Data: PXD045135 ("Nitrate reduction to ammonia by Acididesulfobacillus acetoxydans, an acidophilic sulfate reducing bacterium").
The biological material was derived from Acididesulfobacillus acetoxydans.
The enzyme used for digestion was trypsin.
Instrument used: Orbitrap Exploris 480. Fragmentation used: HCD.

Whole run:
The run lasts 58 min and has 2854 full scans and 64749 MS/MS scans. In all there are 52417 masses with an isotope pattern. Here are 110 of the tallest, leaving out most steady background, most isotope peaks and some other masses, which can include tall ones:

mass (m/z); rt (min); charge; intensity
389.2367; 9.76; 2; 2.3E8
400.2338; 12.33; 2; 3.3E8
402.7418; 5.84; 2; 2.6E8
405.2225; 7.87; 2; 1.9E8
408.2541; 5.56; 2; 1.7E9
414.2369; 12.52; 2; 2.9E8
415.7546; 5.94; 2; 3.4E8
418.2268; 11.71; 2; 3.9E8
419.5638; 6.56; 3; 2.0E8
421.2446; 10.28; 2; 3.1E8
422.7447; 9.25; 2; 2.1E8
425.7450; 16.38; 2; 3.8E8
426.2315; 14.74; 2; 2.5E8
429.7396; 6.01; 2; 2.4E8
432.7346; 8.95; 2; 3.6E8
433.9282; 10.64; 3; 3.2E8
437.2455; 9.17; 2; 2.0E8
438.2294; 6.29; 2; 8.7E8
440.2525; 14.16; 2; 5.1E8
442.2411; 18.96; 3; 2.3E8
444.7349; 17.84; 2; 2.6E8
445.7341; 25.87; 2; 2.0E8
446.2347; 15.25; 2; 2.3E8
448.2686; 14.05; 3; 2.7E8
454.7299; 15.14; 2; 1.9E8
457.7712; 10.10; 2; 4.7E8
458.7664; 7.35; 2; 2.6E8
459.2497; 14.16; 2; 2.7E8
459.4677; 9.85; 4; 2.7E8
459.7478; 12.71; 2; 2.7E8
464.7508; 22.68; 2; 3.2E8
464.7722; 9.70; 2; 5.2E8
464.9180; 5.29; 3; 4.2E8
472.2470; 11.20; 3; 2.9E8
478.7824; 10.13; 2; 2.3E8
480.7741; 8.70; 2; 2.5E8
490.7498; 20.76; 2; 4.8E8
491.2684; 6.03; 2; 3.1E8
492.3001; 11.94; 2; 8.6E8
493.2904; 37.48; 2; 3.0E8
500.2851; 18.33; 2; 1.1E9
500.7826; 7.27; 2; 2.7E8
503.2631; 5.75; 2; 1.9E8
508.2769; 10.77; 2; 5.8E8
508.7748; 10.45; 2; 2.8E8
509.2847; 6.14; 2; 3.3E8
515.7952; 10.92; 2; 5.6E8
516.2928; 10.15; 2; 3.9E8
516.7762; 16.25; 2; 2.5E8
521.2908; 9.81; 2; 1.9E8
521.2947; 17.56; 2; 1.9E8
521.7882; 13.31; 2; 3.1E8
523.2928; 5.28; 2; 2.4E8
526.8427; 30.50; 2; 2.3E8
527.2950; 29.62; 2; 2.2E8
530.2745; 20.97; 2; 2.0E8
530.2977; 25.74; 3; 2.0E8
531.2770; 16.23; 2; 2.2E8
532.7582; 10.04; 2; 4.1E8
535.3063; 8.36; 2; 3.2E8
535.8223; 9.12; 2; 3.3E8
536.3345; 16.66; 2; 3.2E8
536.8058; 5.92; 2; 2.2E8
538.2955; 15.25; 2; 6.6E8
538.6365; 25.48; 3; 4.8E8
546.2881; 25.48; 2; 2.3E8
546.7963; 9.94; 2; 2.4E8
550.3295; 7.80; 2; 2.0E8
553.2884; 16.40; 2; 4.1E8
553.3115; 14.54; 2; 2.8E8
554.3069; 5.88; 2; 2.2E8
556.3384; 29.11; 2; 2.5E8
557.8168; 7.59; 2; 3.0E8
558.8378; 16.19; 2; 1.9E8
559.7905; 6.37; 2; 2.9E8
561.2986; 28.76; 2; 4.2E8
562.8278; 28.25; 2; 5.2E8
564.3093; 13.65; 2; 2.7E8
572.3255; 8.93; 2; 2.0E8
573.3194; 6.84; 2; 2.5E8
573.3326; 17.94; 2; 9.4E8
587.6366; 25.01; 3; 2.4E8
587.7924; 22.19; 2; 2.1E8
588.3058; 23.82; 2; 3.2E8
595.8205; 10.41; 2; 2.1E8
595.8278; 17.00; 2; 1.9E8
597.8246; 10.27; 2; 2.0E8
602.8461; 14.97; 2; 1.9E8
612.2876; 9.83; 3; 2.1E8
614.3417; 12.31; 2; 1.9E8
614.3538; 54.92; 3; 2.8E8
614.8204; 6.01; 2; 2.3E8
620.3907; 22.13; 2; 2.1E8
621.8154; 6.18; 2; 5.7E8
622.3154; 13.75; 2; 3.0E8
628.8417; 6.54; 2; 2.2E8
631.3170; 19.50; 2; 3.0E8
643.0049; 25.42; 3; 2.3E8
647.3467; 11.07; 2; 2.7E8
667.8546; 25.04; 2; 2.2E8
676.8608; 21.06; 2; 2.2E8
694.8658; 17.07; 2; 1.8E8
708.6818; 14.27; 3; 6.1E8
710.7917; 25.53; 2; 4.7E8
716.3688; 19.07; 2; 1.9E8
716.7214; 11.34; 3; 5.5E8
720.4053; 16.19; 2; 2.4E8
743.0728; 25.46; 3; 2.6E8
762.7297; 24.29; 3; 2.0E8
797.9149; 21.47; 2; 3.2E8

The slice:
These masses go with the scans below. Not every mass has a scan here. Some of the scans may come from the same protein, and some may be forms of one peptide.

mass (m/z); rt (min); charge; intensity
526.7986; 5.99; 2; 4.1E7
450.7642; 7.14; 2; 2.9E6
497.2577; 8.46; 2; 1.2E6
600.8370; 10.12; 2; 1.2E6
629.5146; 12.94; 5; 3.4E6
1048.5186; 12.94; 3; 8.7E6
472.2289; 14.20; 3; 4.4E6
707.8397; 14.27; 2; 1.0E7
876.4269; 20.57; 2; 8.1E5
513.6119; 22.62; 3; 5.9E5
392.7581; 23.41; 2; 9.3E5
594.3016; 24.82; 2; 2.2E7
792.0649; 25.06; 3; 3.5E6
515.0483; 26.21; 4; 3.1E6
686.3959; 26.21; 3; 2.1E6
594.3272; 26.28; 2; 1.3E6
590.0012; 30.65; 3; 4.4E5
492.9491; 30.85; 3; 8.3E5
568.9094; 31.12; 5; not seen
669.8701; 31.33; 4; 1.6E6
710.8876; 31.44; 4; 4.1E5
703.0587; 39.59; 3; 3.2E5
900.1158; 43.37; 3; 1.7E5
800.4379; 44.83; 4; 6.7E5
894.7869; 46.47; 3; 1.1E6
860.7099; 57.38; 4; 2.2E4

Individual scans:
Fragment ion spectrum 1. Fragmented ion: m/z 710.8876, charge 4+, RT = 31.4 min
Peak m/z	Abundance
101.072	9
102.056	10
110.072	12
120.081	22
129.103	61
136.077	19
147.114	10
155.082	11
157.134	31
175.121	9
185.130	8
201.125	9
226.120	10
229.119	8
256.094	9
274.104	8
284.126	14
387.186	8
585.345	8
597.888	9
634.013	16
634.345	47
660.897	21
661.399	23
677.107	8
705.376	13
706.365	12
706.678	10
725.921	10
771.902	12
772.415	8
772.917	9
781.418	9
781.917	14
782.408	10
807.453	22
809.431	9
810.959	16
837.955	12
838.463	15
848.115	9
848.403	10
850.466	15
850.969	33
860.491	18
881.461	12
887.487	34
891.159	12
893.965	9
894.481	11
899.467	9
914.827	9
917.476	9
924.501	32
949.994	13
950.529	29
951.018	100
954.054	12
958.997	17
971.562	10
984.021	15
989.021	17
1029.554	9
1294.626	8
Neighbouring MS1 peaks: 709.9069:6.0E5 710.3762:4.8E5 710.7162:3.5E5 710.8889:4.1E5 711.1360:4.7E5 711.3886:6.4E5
Labelled peaks:
- 175.121: y1 +R
- 781.418: y14²⁺
- 837.955: y15²⁺ +L
- 950.529: y17²⁺ +PQ
- 634.013: y17³⁺
- 274.104: b3 +GTD
- 387.186: b4 +I
- 772.415: y14-H2O²⁺
- 256.094: b3-H2O
- 706.365: prec-H2O⁴⁺
- 101.072: imm Q
- 102.056: imm E
- 110.072: imm H
- 772.917: y14-H2O²⁺ 13C
- 781.917: y14²⁺ 13C
- 838.463: y15²⁺ 13C
Best match: GTDIVLGEGVPQLGGLHIIGTERHESR
Conf.: toss-up

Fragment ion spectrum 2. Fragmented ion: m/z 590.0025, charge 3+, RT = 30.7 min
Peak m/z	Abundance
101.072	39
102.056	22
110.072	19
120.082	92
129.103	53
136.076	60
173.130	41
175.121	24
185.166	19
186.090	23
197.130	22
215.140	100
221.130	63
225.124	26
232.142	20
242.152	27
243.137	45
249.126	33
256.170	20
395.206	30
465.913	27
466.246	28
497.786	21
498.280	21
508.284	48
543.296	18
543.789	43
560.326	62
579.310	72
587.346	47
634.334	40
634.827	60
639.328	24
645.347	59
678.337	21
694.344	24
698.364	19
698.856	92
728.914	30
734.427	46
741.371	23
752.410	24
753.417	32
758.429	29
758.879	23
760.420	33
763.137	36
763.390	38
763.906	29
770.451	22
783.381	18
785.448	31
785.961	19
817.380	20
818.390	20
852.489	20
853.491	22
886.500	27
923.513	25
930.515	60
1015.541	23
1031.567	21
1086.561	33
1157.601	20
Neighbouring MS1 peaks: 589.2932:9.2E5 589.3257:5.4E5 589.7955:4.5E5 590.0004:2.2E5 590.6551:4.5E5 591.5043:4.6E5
Labelled peaks:
- 587.346: y6
- 734.427: y7 +F
- 560.326: b5
- 770.451: b7 +PL
- 129.103: y1-H2O
- 543.296: b5-NH3
- 753.417: b7-NH3
- 853.491: b8-H2O
- 101.072: imm Q
- 120.082: imm F
- 136.076: imm Y
Best match: KQFGVPLTYFGAIQAK
Conf.: very likely

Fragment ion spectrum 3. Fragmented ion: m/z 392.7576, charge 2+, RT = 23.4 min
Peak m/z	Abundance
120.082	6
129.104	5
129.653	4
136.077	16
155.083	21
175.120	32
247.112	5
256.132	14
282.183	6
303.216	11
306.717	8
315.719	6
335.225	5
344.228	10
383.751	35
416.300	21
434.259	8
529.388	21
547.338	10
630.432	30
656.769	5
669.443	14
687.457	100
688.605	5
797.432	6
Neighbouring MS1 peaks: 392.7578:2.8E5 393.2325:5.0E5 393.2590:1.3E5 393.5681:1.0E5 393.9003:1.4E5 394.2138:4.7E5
Labelled peaks:
- 175.120: y1 +R
- 303.216: y2 +K
- 416.300: y3 +L
- 529.388: y4 +L
- 630.432: y5 +T
- 315.719: y5²⁺
- 687.457: y6 +G
- 344.228: y6²⁺
- 155.083: b2 +PG
- 256.132: b3 +T
- 306.717: y5-H2O²⁺
- 669.443: y6-H2O
- 335.225: y6-H2O²⁺
- 383.751: prec-H2O²⁺
Best match: PGTLLKR
Conf.: near certain

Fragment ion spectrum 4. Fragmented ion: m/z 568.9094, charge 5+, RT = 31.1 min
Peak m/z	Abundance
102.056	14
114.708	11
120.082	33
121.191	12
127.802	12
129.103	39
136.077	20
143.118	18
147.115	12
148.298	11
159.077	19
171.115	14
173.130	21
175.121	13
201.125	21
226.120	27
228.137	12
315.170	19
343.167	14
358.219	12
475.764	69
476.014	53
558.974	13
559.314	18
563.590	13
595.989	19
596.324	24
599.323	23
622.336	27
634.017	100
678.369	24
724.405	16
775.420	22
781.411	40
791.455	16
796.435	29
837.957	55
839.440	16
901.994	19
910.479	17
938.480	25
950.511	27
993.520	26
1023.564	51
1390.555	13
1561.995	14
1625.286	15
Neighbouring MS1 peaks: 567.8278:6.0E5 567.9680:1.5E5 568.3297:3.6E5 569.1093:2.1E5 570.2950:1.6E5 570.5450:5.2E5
Labelled peaks:
- 175.121: y1 +R
- 599.323: y10²⁺
- 724.405: y12²⁺ +LH
- 781.411: y14²⁺ +GG
- 837.957: y15²⁺ +L
- 558.974: y15³⁺
- 901.994: y16²⁺ +Q
- 950.511: y17²⁺ +P
- 634.017: y17³⁺
- 159.077: b2 +GT
- 228.137: internal-LGG
- 102.056: imm E
- 559.314: y15³⁺ 13C
Best match: GTDIVLGEGVPQLGGLHIIGTERHESR
Conf.: very likely

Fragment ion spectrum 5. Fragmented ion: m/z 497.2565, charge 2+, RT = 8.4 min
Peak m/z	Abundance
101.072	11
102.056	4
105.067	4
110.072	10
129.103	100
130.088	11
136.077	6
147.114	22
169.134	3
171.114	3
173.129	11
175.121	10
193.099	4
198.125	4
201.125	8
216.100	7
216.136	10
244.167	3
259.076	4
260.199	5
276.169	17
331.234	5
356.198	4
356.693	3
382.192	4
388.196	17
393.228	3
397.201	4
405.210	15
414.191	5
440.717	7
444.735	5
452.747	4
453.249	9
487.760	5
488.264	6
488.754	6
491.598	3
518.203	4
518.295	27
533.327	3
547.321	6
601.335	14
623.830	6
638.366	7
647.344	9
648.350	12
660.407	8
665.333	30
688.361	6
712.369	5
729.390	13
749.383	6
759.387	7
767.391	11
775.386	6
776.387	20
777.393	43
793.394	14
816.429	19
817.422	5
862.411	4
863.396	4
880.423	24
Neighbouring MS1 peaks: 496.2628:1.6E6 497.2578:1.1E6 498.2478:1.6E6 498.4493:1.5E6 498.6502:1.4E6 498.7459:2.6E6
Labelled peaks:
- 175.121: y1 +R
- 276.169: y2 +T
- 405.210: y3 +E
- 518.295: y4 +L
- 665.333: y5 +M(ox)
- 793.394: y6 +Q
- 397.201: y6²⁺
- 880.423: y7 +S
- 440.717: y7²⁺
- 201.125: b2 +LS
- 601.335: y5-CH4SO
- 729.390: y6-CH4SO
- 775.386: y6-H2O
- 388.196: y6-H2O²⁺
- 816.429: y7-CH4SO
- 862.411: y7-H2O
- 863.396: y7-NH3
- 173.129: a2
- 101.072: imm Q
- 102.056: imm E
Best match: LSQM(ox)LETR
Conf.: near certain

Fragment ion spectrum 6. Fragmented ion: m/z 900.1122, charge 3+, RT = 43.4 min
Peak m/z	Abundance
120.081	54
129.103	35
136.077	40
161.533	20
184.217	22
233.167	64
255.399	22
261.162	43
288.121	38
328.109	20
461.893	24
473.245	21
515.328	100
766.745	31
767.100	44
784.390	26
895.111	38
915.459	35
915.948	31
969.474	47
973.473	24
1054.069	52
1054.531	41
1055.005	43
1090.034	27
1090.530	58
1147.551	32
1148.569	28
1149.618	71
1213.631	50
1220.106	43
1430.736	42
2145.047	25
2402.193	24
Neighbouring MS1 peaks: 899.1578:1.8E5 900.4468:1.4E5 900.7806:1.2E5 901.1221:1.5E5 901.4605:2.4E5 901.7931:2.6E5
Labelled peaks:
- 515.328: y5
- 473.245: y9²⁺
- 969.474: y18²⁺
- 1147.551: y21²⁺ +ENI
- 261.162: b2 +LF
- 129.103: y1-H2O
- 233.167: a2
- 120.081: imm F
Best match: LFGSENIMGIMDKLGM(ox)DDTVPIASK
Conf.: long shot
Competing matches: LFGSENIMGIM(ox)DKLGMDDTVPIASK - long shot; LFGSENIM(ox)GIMDKLGMDDTVPIASK - long shot
Too few site-determining ions to place the modification firmly.

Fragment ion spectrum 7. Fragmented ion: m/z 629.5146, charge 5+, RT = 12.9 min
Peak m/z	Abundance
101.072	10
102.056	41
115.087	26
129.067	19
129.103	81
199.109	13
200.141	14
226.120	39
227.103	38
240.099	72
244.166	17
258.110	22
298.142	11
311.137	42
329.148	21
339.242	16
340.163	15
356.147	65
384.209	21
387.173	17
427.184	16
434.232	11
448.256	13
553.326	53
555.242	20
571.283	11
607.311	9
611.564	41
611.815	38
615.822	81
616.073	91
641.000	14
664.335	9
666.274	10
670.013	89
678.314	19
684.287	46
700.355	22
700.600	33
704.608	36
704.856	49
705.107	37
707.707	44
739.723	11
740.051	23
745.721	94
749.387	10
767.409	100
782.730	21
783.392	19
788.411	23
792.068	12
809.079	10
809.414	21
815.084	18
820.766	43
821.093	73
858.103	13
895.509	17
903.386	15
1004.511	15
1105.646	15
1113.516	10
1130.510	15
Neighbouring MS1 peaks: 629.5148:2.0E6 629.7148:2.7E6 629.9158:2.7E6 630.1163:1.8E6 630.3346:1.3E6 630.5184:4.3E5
Labelled peaks:
- 434.232: y4
- 571.283: y5 +H
- 767.409: y7 +PV
- 384.209: y7²⁺
- 895.509: y8 +K
- 448.256: y8²⁺
- 1105.646: y10 +PL
- 553.326: y10²⁺
- 607.311: y16³⁺
- 641.000: y17³⁺ +T
- 1004.511: y18²⁺ +S
- 670.013: y18³⁺
- 707.707: y19³⁺ +L
- 745.721: y20³⁺ +N
- 788.411: y21³⁺ +Q
- 820.766: y22³⁺ +P
- 258.110: b2 +EQ
- 329.148: b3 +A
- 555.242: b5 +PE
- 684.287: b6 +E
- 129.103: y1-H2O
- 240.099: b2-H2O
- 311.137: b3-H2O
- 666.274: b6-H2O
- 102.056: a1
- 199.109: internal-PE-CO
- 226.120: internal-PQ
- 227.103: internal-PE
- 298.142: internal-APE
- 339.242: internal-PLK
- 340.163: internal-PQN
- 356.147: internal-PEE
- 427.184: internal-APEE
- 101.072: imm Q
Best match: EQAPEEPQNLSTNRDEAEPLKPVHTGEK
Conf.: near certain

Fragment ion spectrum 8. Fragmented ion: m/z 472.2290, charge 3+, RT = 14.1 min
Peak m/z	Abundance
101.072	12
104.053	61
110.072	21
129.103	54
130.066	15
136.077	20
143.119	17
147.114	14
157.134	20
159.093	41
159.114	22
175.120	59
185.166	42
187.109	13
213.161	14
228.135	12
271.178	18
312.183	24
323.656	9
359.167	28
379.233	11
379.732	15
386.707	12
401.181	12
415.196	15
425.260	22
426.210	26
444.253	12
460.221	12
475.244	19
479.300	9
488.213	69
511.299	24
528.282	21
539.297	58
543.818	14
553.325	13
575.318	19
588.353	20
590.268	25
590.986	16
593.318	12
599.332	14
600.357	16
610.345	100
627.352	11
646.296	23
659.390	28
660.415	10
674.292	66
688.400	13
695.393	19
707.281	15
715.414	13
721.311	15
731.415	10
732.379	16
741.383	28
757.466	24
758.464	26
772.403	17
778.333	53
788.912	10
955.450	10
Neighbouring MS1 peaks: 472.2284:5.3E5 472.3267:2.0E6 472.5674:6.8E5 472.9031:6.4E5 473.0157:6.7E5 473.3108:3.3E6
Labelled peaks:
- 175.120: y1 +R
- 312.183: y2 +H
- 425.260: y3 +I
- 553.325: y4 +Q
- 610.345: y5 +G
- 741.383: y6 +M
- 359.167: b3 +RDS
- 488.213: b4 +E
- 674.292: b5 +W
- 593.318: y5-NH3
- 460.221: a4
- 646.296: a5
- 101.072: imm Q
- 104.053: imm M
- 110.072: imm H
- 159.093: imm W
Best match: RDSEWMGQIHR
Conf.: near certain
Looks chimeric with: RPDGIVGMDYHR, charge 3, m/z 472.57; its peaks: b4 426.210, y3 475.244, b5 539.297, y4 590.268, y5 721.311, y6 778.333

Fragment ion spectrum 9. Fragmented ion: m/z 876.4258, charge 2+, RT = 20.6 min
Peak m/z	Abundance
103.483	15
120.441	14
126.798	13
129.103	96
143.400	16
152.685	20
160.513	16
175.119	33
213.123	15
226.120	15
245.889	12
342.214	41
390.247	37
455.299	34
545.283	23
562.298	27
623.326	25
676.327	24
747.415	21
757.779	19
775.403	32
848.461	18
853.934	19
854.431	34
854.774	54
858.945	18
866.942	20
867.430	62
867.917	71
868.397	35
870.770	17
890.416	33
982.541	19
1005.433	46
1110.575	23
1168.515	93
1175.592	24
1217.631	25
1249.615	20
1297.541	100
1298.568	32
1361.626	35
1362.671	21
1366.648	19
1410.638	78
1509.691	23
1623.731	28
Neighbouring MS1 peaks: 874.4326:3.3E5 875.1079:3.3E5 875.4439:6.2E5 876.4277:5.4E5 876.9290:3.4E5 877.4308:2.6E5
Labelled peaks:
- 175.119: y1 +R
- 545.283: y4 +NQQ
- 676.327: y5 +M
- 775.403: y6 +V
- 890.416: y7 +D
- 1005.433: y8 +D
- 1168.515: y9 +Y
- 1297.541: y10 +E
- 1410.638: y11 +L
- 1509.691: y12 +V
- 1623.731: y13 +N
- 342.214: b3 +KNV
- 455.299: b4 +L
- 747.415: b6 +EY
- 226.120: b2-NH3
- 867.430: prec-H2O²⁺
- 867.917: prec-NH3²⁺
Best match: KNVLEYDDVMNQQR
Conf.: near certain

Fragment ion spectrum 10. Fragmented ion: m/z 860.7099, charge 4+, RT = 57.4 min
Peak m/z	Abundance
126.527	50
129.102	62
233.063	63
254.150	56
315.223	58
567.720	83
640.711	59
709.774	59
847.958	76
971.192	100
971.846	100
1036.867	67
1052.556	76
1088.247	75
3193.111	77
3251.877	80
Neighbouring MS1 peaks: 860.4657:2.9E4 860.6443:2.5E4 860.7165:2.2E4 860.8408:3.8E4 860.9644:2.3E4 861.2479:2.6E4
Labelled peaks: no assignments
Best match: unassigned

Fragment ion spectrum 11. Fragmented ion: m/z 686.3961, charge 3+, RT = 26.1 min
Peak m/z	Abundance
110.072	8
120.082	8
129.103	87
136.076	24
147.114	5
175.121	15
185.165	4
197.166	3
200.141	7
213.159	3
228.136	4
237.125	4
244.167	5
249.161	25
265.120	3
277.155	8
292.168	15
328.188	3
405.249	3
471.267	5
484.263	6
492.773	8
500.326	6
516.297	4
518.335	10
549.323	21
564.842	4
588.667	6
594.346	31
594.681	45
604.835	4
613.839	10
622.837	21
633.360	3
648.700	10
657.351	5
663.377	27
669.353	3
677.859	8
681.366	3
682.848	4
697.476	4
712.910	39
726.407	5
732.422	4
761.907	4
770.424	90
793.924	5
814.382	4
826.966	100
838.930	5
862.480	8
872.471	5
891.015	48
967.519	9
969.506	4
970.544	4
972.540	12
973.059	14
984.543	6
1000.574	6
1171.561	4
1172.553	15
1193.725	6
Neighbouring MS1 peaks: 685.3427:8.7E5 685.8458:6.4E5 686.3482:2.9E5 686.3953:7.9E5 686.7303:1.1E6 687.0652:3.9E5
Labelled peaks:
- 175.121: y1 +R
- 516.297: y4 +PMI
- 984.543: y8
- 492.773: y8²⁺
- 549.323: y9²⁺ +I
- 613.839: y10²⁺ +E
- 663.377: y11²⁺ +V
- 712.910: y12²⁺ +V
- 770.424: y13²⁺ +D
- 826.966: y14²⁺ +L
- 891.015: y15²⁺ +K
- 594.346: y15³⁺
- 972.540: y16²⁺ +Y
- 648.700: y16³⁺
- 277.155: b2 +IY
- 405.249: b3 +K
- 518.335: b4 +L
- 633.360: b5 +D
- 732.422: b6 +V
- 328.188: y5-NH3²⁺
- 967.519: y8-NH3
- 484.263: y8-NH3²⁺
- 604.835: y10-H2O²⁺
- 761.907: y13-NH3²⁺
- 500.326: b4-H2O
- 249.161: a2
- 292.168: internal-YK
- 136.076: imm Y
- 594.681: y15³⁺ 13C
Best match: IYKLDVVEIPTNRPMIR
Conf.: near certain

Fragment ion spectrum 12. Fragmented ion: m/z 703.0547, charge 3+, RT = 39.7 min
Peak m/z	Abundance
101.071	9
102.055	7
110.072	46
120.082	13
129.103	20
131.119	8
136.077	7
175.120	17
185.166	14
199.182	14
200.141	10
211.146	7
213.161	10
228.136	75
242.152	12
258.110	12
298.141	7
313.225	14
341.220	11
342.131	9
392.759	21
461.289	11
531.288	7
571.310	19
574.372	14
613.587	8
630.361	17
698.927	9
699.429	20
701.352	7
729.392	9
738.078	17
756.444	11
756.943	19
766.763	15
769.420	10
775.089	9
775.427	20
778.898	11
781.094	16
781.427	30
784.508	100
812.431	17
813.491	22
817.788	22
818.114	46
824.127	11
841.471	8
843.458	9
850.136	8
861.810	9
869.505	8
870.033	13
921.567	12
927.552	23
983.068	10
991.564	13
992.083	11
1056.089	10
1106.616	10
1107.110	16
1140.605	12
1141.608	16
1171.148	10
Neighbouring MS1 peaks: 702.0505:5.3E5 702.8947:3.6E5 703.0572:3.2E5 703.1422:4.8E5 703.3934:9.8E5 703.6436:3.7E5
Labelled peaks:
- 175.120: y1 +R
- 531.288: y5
- 630.361: y6 +V
- 1140.605: y11
- 228.136: b2 +QV
- 341.220: b3 +I
- 101.071: a1
- 200.141: a2
- 313.225: a3
- 102.055: imm E
- 1141.608: y11 13C
Best match: QVILEDVAVPAENVVGELGR
Conf.: very likely

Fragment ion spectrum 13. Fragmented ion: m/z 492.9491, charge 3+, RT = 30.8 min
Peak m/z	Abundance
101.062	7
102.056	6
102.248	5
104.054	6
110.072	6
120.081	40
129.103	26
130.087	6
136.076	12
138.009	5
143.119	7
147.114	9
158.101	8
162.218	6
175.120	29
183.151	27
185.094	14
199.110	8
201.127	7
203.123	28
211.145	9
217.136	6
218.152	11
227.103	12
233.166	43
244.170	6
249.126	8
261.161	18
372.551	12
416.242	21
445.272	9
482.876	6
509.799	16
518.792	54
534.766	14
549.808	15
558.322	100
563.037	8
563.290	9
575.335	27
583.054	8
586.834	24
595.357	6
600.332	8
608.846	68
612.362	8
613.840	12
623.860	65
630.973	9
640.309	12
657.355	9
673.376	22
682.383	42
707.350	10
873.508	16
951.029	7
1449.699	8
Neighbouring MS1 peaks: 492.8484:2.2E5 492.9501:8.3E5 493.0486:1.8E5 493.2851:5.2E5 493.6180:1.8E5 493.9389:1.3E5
Labelled peaks:
- 175.120: y1 +R
- 445.272: y7²⁺
- 509.799: y8²⁺ +E
- 558.322: y9²⁺ +P
- 372.551: y9³⁺
- 608.846: y10²⁺ +T
- 682.383: y11²⁺ +F
- 261.161: b2 +IF
- 612.362: y5-NH3
- 549.808: y9-NH3²⁺
- 600.332: y10-NH3²⁺
- 673.376: y11-H2O²⁺
- 233.166: a2
- 199.110: internal-TP
- 227.103: internal-PE
- 249.126: internal-FT
- 102.056: imm E
- 120.081: imm F
Best match: IFTPEFLQGLRR
Conf.: very likely

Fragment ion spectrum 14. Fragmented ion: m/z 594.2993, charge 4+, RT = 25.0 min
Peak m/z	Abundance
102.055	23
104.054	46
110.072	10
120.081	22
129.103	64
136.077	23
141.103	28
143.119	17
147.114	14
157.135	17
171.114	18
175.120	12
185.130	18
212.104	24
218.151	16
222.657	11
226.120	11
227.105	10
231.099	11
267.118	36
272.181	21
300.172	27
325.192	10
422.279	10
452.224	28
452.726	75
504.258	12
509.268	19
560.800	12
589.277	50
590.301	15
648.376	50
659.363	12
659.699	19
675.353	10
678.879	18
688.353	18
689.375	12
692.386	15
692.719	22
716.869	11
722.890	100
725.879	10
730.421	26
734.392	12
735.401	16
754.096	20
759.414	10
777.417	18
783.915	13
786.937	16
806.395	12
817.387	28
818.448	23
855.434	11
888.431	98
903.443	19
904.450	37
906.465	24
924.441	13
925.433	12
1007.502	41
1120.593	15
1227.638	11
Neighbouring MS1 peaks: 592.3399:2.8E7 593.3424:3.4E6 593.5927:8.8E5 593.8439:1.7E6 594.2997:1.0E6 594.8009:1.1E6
Labelled peaks:
- 147.114: y1 +K
- 422.279: y3 +FK
- 648.376: y5 +PE
- 777.417: y6 +E
- 906.465: y7 +E
- 1007.502: y8 +T
- 504.258: y8²⁺
- 1120.593: y9 +L
- 560.800: y9²⁺
- 675.353: y12²⁺ +GTA
- 725.879: y13²⁺ +T
- 855.434: y16²⁺ +AGM
- 924.441: b8
- 129.103: y1-H2O
- 759.414: y6-H2O
- 716.869: y13-H2O²⁺
- 903.443: b17-H2O²⁺
- 267.118: a2
- 102.055: imm E
- 104.054: imm M
- 120.081: imm F
- 136.077: imm Y
Best match: MYEKLAGMTGTALTEEPEFKK
Conf.: near certain
Looks chimeric with: IWAEVPMGER, charge 2, m/z 594.30; its peaks: y1 175.120, b2 300.172, y5 589.277, y6 688.353, y7 817.387, y8 888.431

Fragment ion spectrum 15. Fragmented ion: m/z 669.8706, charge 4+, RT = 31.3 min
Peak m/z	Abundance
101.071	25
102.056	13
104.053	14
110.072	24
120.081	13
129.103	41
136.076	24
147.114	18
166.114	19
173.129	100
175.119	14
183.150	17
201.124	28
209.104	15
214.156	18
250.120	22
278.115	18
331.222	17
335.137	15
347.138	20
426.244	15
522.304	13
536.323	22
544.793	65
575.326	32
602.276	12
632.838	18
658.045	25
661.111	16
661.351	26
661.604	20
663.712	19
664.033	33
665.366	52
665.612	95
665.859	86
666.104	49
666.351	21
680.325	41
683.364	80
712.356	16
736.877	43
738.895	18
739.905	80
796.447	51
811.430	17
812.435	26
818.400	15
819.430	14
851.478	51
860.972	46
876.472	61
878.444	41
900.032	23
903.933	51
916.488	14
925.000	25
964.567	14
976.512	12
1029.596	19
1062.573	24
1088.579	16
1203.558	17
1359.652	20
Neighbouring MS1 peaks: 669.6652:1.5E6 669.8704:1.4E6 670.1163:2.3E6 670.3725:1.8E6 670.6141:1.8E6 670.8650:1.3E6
Labelled peaks:
- 175.119: y1 +R
- 331.222: y2 +R
- 166.114: y2²⁺
- 575.326: y9²⁺
- 632.838: y10²⁺ +D
- 683.364: y11²⁺ +T
- 739.905: y12²⁺ +L
- 796.447: y13²⁺ +L
- 860.972: y14²⁺ +E
- 925.000: y15²⁺ +Q
- 812.435: y20³⁺
- 916.488: y15-NH3²⁺
- 712.356: b6-NH3
- 811.430: b7-NH3
- 101.071: a1
- 214.156: a2
- 665.366: prec-H2O⁴⁺
- 665.612: prec-NH3⁴⁺
- 102.056: imm E
- 136.076: imm Y
- 665.859: prec-NH3⁴⁺ 13C
- 666.104: prec-NH3⁴⁺ 13C2
- 666.351: prec-NH3⁴⁺ 13C3
Best match: QLTKEEVQELLTDKAVELYDRR
Conf.: very likely

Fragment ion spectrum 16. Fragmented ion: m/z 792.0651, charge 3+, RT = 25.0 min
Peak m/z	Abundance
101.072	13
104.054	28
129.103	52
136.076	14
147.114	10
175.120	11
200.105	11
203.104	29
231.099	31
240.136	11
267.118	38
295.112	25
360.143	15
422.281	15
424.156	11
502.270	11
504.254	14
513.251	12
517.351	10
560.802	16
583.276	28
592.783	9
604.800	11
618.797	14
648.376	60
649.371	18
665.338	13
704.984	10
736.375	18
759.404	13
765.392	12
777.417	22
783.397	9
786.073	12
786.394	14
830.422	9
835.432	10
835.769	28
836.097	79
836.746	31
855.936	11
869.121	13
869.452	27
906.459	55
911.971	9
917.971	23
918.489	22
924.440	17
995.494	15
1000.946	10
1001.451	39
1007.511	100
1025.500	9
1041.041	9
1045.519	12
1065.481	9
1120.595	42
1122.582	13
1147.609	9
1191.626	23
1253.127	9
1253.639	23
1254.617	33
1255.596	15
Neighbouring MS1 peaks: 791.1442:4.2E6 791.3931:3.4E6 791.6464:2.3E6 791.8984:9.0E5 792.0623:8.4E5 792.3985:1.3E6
Same neutral mass as scan 14, in a different charge state and at about the same time. Shared peaks include that scan's y3, y5, y6, y7, y8, y8²⁺, y9 and y9²⁺.
Labelled peaks:
- 147.114: y1 +K
- 422.281: y3 +FK
- 648.376: y5 +PE
- 777.417: y6 +E
- 906.459: y7 +E
- 1007.511: y8 +T
- 504.254: y8²⁺
- 1120.595: y9 +L
- 560.802: y9²⁺
- 1191.626: y10 +A
- 911.971: y17²⁺
- 295.112: b2 +MY
- 424.156: b3 +E
- 665.338: b5 +KL
- 736.375: b6 +A
- 924.440: b8 +GM
- 513.251: b9²⁺ +T
- 129.103: y1-H2O
- 759.404: y6-H2O
- 1065.481: b10-NH3
- 583.276: b11-H2O²⁺
- 618.797: b12-H2O²⁺
- 267.118: a2
- 786.394: prec-NH3³⁺
- 203.104: internal-TE-CO
- 231.099: internal-TE
- 360.143: internal-TEE
- 502.270: internal-PEFK
- 104.054: imm M
- 136.076: imm Y
Best match: MYEKLAGMTGTALTEEPEFKK
Conf.: near certain

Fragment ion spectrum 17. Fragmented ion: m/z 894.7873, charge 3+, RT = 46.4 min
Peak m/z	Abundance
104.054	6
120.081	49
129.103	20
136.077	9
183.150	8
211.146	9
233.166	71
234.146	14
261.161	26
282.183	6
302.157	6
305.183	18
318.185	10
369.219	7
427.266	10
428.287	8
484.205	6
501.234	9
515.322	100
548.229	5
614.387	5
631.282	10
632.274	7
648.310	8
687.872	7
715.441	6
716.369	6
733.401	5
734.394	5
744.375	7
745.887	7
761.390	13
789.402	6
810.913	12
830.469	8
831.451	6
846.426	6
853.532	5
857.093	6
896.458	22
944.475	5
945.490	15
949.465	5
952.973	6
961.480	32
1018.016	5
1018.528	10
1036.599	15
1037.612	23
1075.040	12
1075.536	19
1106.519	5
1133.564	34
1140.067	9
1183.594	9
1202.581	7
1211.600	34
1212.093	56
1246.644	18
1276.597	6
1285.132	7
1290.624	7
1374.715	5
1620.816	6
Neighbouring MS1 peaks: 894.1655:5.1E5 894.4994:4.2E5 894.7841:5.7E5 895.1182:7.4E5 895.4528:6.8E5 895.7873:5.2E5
Labelled peaks:
- 234.146: y2 +SK
- 305.183: y3 +A
- 515.322: y5 +PI
- 614.387: y6 +V
- 715.441: y7 +T
- 830.469: y8 +D
- 945.490: y9 +D
- 1133.564: y11 +GM
- 1246.644: y12 +L
- 1374.715: y13 +K
- 687.872: y13²⁺
- 1620.816: y15 +MD
- 810.913: y15²⁺
- 961.480: y18²⁺ +MGI
- 1018.016: y19²⁺ +I
- 1075.040: y20²⁺ +N
- 1211.600: y23²⁺ +GSE
- 1285.132: y24²⁺ +F
- 857.093: y24³⁺
- 261.161: b2 +LF
- 318.185: b3 +G
- 648.310: b6 +SEN
- 761.390: b7 +I
- 949.465: b9 +MG
- 129.103: y1-H2O
- 952.973: y18-NH3²⁺
- 1202.581: y23-H2O²⁺
- 1276.597: y24-NH3²⁺
- 631.282: b6-NH3
- 744.375: b7-NH3
- 233.166: a2
- 183.150: internal-PI-CO
- 211.146: internal-PI
- 282.183: internal-PIA
- 302.157: internal-IMG
- 104.054: imm M
- 120.081: imm F
- 1075.536: y20²⁺ 13C
- 1212.093: y23²⁺ 13C
Best match: LFGSENIMGIMDKLGMDDTVPIASK
Conf.: near certain

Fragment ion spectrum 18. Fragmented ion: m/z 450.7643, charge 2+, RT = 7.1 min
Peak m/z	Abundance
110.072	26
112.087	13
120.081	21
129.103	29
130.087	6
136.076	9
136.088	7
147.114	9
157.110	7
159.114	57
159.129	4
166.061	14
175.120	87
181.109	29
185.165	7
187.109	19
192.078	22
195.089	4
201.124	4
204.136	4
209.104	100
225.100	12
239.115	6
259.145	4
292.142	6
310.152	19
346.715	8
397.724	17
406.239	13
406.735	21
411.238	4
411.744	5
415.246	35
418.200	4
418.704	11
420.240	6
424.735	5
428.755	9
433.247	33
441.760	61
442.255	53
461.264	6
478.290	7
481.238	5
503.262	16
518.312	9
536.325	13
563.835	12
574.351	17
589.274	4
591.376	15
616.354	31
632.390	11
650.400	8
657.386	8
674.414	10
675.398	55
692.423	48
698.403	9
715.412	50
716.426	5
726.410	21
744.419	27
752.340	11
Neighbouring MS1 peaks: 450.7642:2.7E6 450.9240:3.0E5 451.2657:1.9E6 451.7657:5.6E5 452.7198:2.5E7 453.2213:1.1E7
Labelled peaks:
- 175.120: y1 +R
- 478.290: y3 +FR
- 591.376: y4 +L
- 692.423: y5 +T
- 346.715: y5²⁺
- 415.246: y6²⁺ +H
- 209.104: b2 +AH
- 310.152: b3 +T
- 726.410: b6 +LFR
- 157.110: y1-H2O
- 461.264: y3-NH3
- 574.351: y4-NH3
- 674.414: y5-H2O
- 675.398: y5-NH3
- 406.239: y6-H2O²⁺
- 406.735: y6-NH3²⁺
- 292.142: b3-H2O
- 181.109: a2
- 441.760: prec-H2O²⁺
- 442.255: prec-NH3²⁺
- 239.115: internal-HT
- 518.312: internal-TLFR
- 110.072: imm H
- 112.087: imm R-NH3
- 120.081: imm F
Best match: AHTLFRR
Conf.: very likely

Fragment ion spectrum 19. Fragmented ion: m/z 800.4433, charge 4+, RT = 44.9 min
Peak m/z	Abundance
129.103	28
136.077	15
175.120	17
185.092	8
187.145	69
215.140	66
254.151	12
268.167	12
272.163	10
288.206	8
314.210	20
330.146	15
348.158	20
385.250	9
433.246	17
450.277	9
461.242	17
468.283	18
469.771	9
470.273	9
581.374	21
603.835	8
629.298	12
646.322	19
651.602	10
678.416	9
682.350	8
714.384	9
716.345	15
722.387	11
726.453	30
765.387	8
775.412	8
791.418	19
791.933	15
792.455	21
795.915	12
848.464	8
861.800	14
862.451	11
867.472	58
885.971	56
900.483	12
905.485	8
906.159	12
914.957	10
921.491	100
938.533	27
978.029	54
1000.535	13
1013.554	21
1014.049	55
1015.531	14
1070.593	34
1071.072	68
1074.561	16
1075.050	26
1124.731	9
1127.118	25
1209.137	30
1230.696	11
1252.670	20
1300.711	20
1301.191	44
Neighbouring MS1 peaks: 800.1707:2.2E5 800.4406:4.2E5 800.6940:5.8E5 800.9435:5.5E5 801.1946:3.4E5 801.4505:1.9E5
Labelled peaks:
- 175.120: y1 +R
- 678.416: y5
- 603.835: y10²⁺
- 885.971: y16²⁺
- 921.491: y17²⁺ +A
- 978.029: y18²⁺ +L
- 1013.554: y19²⁺ +A
- 1127.118: y21²⁺ +LN
- 867.472: y24³⁺ +PSY
- 215.140: b2 +TL
- 314.210: b3 +V
- 385.250: b4 +A
- 848.464: y15-H2O²⁺
- 468.283: b5-H2O
- 581.374: b6-H2O
- 1252.670: b25-NH3²⁺
- 187.145: a2
- 185.092: internal-PS
- 254.151: internal-VAT-H2O
- 272.163: internal-VAT
- 330.146: internal-PSY-H2O
- 348.158: internal-PSY
- 461.242: internal-LPSY
- 646.322: internal-PSYLNA
- 136.077: imm Y
Best match: TLVATLPSYLNALAGDGVHVVTVNDYLARR
Conf.: very likely

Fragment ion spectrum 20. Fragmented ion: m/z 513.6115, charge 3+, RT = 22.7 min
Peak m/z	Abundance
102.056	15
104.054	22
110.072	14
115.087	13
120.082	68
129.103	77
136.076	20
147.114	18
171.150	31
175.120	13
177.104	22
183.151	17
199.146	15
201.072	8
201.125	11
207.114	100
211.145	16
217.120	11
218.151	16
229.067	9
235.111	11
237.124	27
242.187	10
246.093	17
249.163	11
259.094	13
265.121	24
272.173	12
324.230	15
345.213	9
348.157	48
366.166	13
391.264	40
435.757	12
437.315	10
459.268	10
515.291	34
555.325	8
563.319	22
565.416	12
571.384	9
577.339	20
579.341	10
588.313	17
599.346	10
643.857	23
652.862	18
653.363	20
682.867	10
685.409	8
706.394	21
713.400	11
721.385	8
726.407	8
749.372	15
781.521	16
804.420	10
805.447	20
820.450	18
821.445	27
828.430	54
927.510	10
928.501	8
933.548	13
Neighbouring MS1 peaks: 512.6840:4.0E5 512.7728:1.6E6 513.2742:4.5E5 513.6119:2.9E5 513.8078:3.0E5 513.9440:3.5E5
Labelled peaks:
- 147.114: y1 +K
- 218.151: y2 +A
- 577.339: y5 +PYV
- 805.447: y7 +VE
- 933.548: y8 +K
- 652.862: y11²⁺ +EEI
- 726.407: y12²⁺ +F
- 235.111: b2 +SF
- 129.103: y1-H2O
- 201.125: y2-NH3
- 579.341: y10-H2O²⁺
- 643.857: y11-H2O²⁺
- 207.114: a2
- 102.056: imm E
- 120.082: imm F
- 136.076: imm Y
- 653.363: y11²⁺ 13C
Best match: SFEEIKVEPYVAK
Conf.: near certain

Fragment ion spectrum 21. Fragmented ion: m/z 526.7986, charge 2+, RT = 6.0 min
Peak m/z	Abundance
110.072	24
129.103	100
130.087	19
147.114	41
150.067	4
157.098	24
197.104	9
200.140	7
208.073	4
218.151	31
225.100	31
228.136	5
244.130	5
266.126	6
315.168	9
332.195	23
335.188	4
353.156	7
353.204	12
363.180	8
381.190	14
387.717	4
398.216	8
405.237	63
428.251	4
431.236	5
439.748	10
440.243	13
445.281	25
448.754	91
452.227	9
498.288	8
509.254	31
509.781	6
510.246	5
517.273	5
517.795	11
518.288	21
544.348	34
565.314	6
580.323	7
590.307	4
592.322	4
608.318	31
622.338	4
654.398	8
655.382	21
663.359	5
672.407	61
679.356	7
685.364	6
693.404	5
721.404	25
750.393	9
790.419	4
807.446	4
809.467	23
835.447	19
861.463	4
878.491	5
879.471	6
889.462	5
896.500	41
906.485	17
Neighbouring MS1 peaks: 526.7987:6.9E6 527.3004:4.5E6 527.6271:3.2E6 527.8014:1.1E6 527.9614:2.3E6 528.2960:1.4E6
Labelled peaks:
- 147.114: y1 +K
- 218.151: y2 +A
- 332.195: y3 +N
- 445.281: y4 +L
- 544.348: y5 +V
- 672.407: y6 +Q
- 809.467: y7 +H
- 405.237: y7²⁺
- 896.500: y8 +S
- 448.754: y8²⁺
- 498.288: y9²⁺ +V
- 157.098: b2 +GV
- 244.130: b3 +S
- 381.190: b4 +H
- 509.254: b5 +Q
- 608.318: b6 +V
- 721.404: b7 +L
- 835.447: b8 +N
- 906.485: b9 +A
- 130.087: y1-NH3
- 200.140: y2-H2O
- 315.168: y3-NH3
- 428.251: y4-NH3
- 655.382: y6-NH3
- 878.491: y8-H2O
- 879.471: y8-NH3
- 439.748: y8-H2O²⁺
- 440.243: y8-NH3²⁺
- 363.180: b4-H2O
- 590.307: b6-H2O
- 889.462: b9-NH3
- 129.103: a2
- 580.323: a6
- 693.404: a7
- 807.446: a8
- 517.795: prec-H2O²⁺
- 518.288: prec-NH3²⁺
- 197.104: internal-SH-CO
- 225.100: internal-SH
- 228.136: internal-QV
- 266.126: internal-HQ
- 452.227: internal-VSHQ
- 110.072: imm H
Best match: GVSHQVLNAK
Conf.: near certain

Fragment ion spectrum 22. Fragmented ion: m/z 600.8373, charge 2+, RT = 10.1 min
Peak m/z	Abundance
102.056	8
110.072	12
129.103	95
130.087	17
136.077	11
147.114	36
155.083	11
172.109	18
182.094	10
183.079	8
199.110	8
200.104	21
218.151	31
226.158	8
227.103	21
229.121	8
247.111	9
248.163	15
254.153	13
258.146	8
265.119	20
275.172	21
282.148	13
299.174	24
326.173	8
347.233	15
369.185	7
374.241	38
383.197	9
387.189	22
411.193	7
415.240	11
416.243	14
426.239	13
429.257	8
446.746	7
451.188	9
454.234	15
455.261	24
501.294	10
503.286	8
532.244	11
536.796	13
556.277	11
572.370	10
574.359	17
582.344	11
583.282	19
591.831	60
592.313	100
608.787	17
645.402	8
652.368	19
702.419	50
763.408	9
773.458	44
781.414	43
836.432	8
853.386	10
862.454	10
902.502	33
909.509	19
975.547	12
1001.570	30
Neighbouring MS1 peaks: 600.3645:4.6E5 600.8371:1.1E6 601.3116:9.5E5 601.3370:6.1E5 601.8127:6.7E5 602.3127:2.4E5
Labelled peaks:
- 147.114: y1 +K
- 248.163: y2 +T
- 347.233: y3 +V
- 574.359: y6 +GAV
- 645.402: y7 +A
- 702.419: y8 +G
- 773.458: y9 +A
- 902.502: y10 +E
- 1001.570: y11 +V
- 501.294: y11²⁺
- 200.104: b2 +QA
- 299.174: b3 +V
- 556.277: b6 +EAG
- 129.103: y1-H2O
- 130.087: y1-NH3
- 182.094: b2-H2O
- 183.079: b2-NH3
- 282.148: b3-NH3
- 411.193: b4-NH3
- 836.432: b10-H2O
- 172.109: a2
- 591.831: prec-H2O²⁺
- 229.121: internal-VE
- 102.056: imm E
Best match: QAVEAGAGAVVTK
Conf.: near certain

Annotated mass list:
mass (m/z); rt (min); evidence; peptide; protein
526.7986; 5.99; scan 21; GVSHQVLNAK; secA
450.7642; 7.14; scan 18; AHTLFRR; secA
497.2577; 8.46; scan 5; LSQM(ox)LETR; secA
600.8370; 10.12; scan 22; QAVEAGAGAVVTK; Dihydroorotate dehydrogenase B (NAD(+)), catalytic subunit (A0A8S0X4N5)
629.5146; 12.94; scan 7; EQAPEEPQNLSTNRDEAEPLKPVHTGEK; secA
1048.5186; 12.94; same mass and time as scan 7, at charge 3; EQAPEEPQNLSTNRDEAEPLKPVHTGEK; secA
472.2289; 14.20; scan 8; RDSEWMGQIHR; secA
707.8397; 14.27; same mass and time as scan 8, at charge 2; RDSEWMGQIHR; secA
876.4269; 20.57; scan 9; KNVLEYDDVMNQQR; secA
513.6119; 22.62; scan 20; SFEEIKVEPYVAK; Dihydroorotate dehydrogenase B (NAD(+)), catalytic subunit (A0A8S0X4N5)
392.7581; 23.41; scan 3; PGTLLKR; Acyl-CoA dehydrogenase member 9, mitochondrial (A0A8S0VX65)
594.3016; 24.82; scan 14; MYEKLAGMTGTALTEEPEFKK; secA
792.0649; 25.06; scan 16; MYEKLAGMTGTALTEEPEFKK; secA
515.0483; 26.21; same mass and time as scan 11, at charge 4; IYKLDVVEIPTNRPMIR; secA
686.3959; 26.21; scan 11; IYKLDVVEIPTNRPMIR; secA
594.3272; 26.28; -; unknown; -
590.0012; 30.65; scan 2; KQFGVPLTYFGAIQAK; Acyl-CoA dehydrogenase member 9, mitochondrial (A0A8S0VX65)
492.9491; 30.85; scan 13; IFTPEFLQGLRR; Major facilitator superfamily transporter (A0A8S0W1P3)
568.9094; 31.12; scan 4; GTDIVLGEGVPQLGGLHIIGTERHESR; secA
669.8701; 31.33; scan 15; QLTKEEVQELLTDKAVELYDRR; secA
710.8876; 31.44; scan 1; GTDIVLGEGVPQLGGLHIIGTERHESR (uncertain); secA, if the peptide is right
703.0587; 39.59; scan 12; QVILEDVAVPAENVVGELGR; Acyl-CoA dehydrogenase member 9, mitochondrial (A0A8S0VX65)
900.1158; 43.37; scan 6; LFGSENIMGIMDKLGM(ox)DDTVPIASK (only a guess); secA, if the peptide is right
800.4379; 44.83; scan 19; TLVATLPSYLNALAGDGVHVVTVNDYLARR; secA
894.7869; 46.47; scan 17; LFGSENIMGIMDKLGMDDTVPIASK; secA
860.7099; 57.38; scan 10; unknown; -

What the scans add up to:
- Scans 2, 3 and 12: 3 peptides of Acyl-CoA dehydrogenase member 9, mitochondrial (DEACI_1578, A0A8S0VX65). These scans cover residues 233-252, 291-306 and 414-420 of its 593 residues.
- Scans 4, 5, 7, 8, 9, 11, 14, 15, 16, 17, 18, 19 and 21: 12 peptides of Protein translocase subunit SecA (secA, A0ABM9R9V2). These scans cover residues 109-148, 298-304, 365-402, 447-464, 492-518, 550-574, 596-609, 680-701 and 786-813 of its 836 residues. Scans 1 and 6 may belong here too.
- Scans 20 and 22: 2 peptides of Dihydroorotate dehydrogenase B (NAD(+)), catalytic subunit (DEACI_1593, A0A8S0X4N5). These scans cover residues 38-50 and 309-321 of its 377 residues.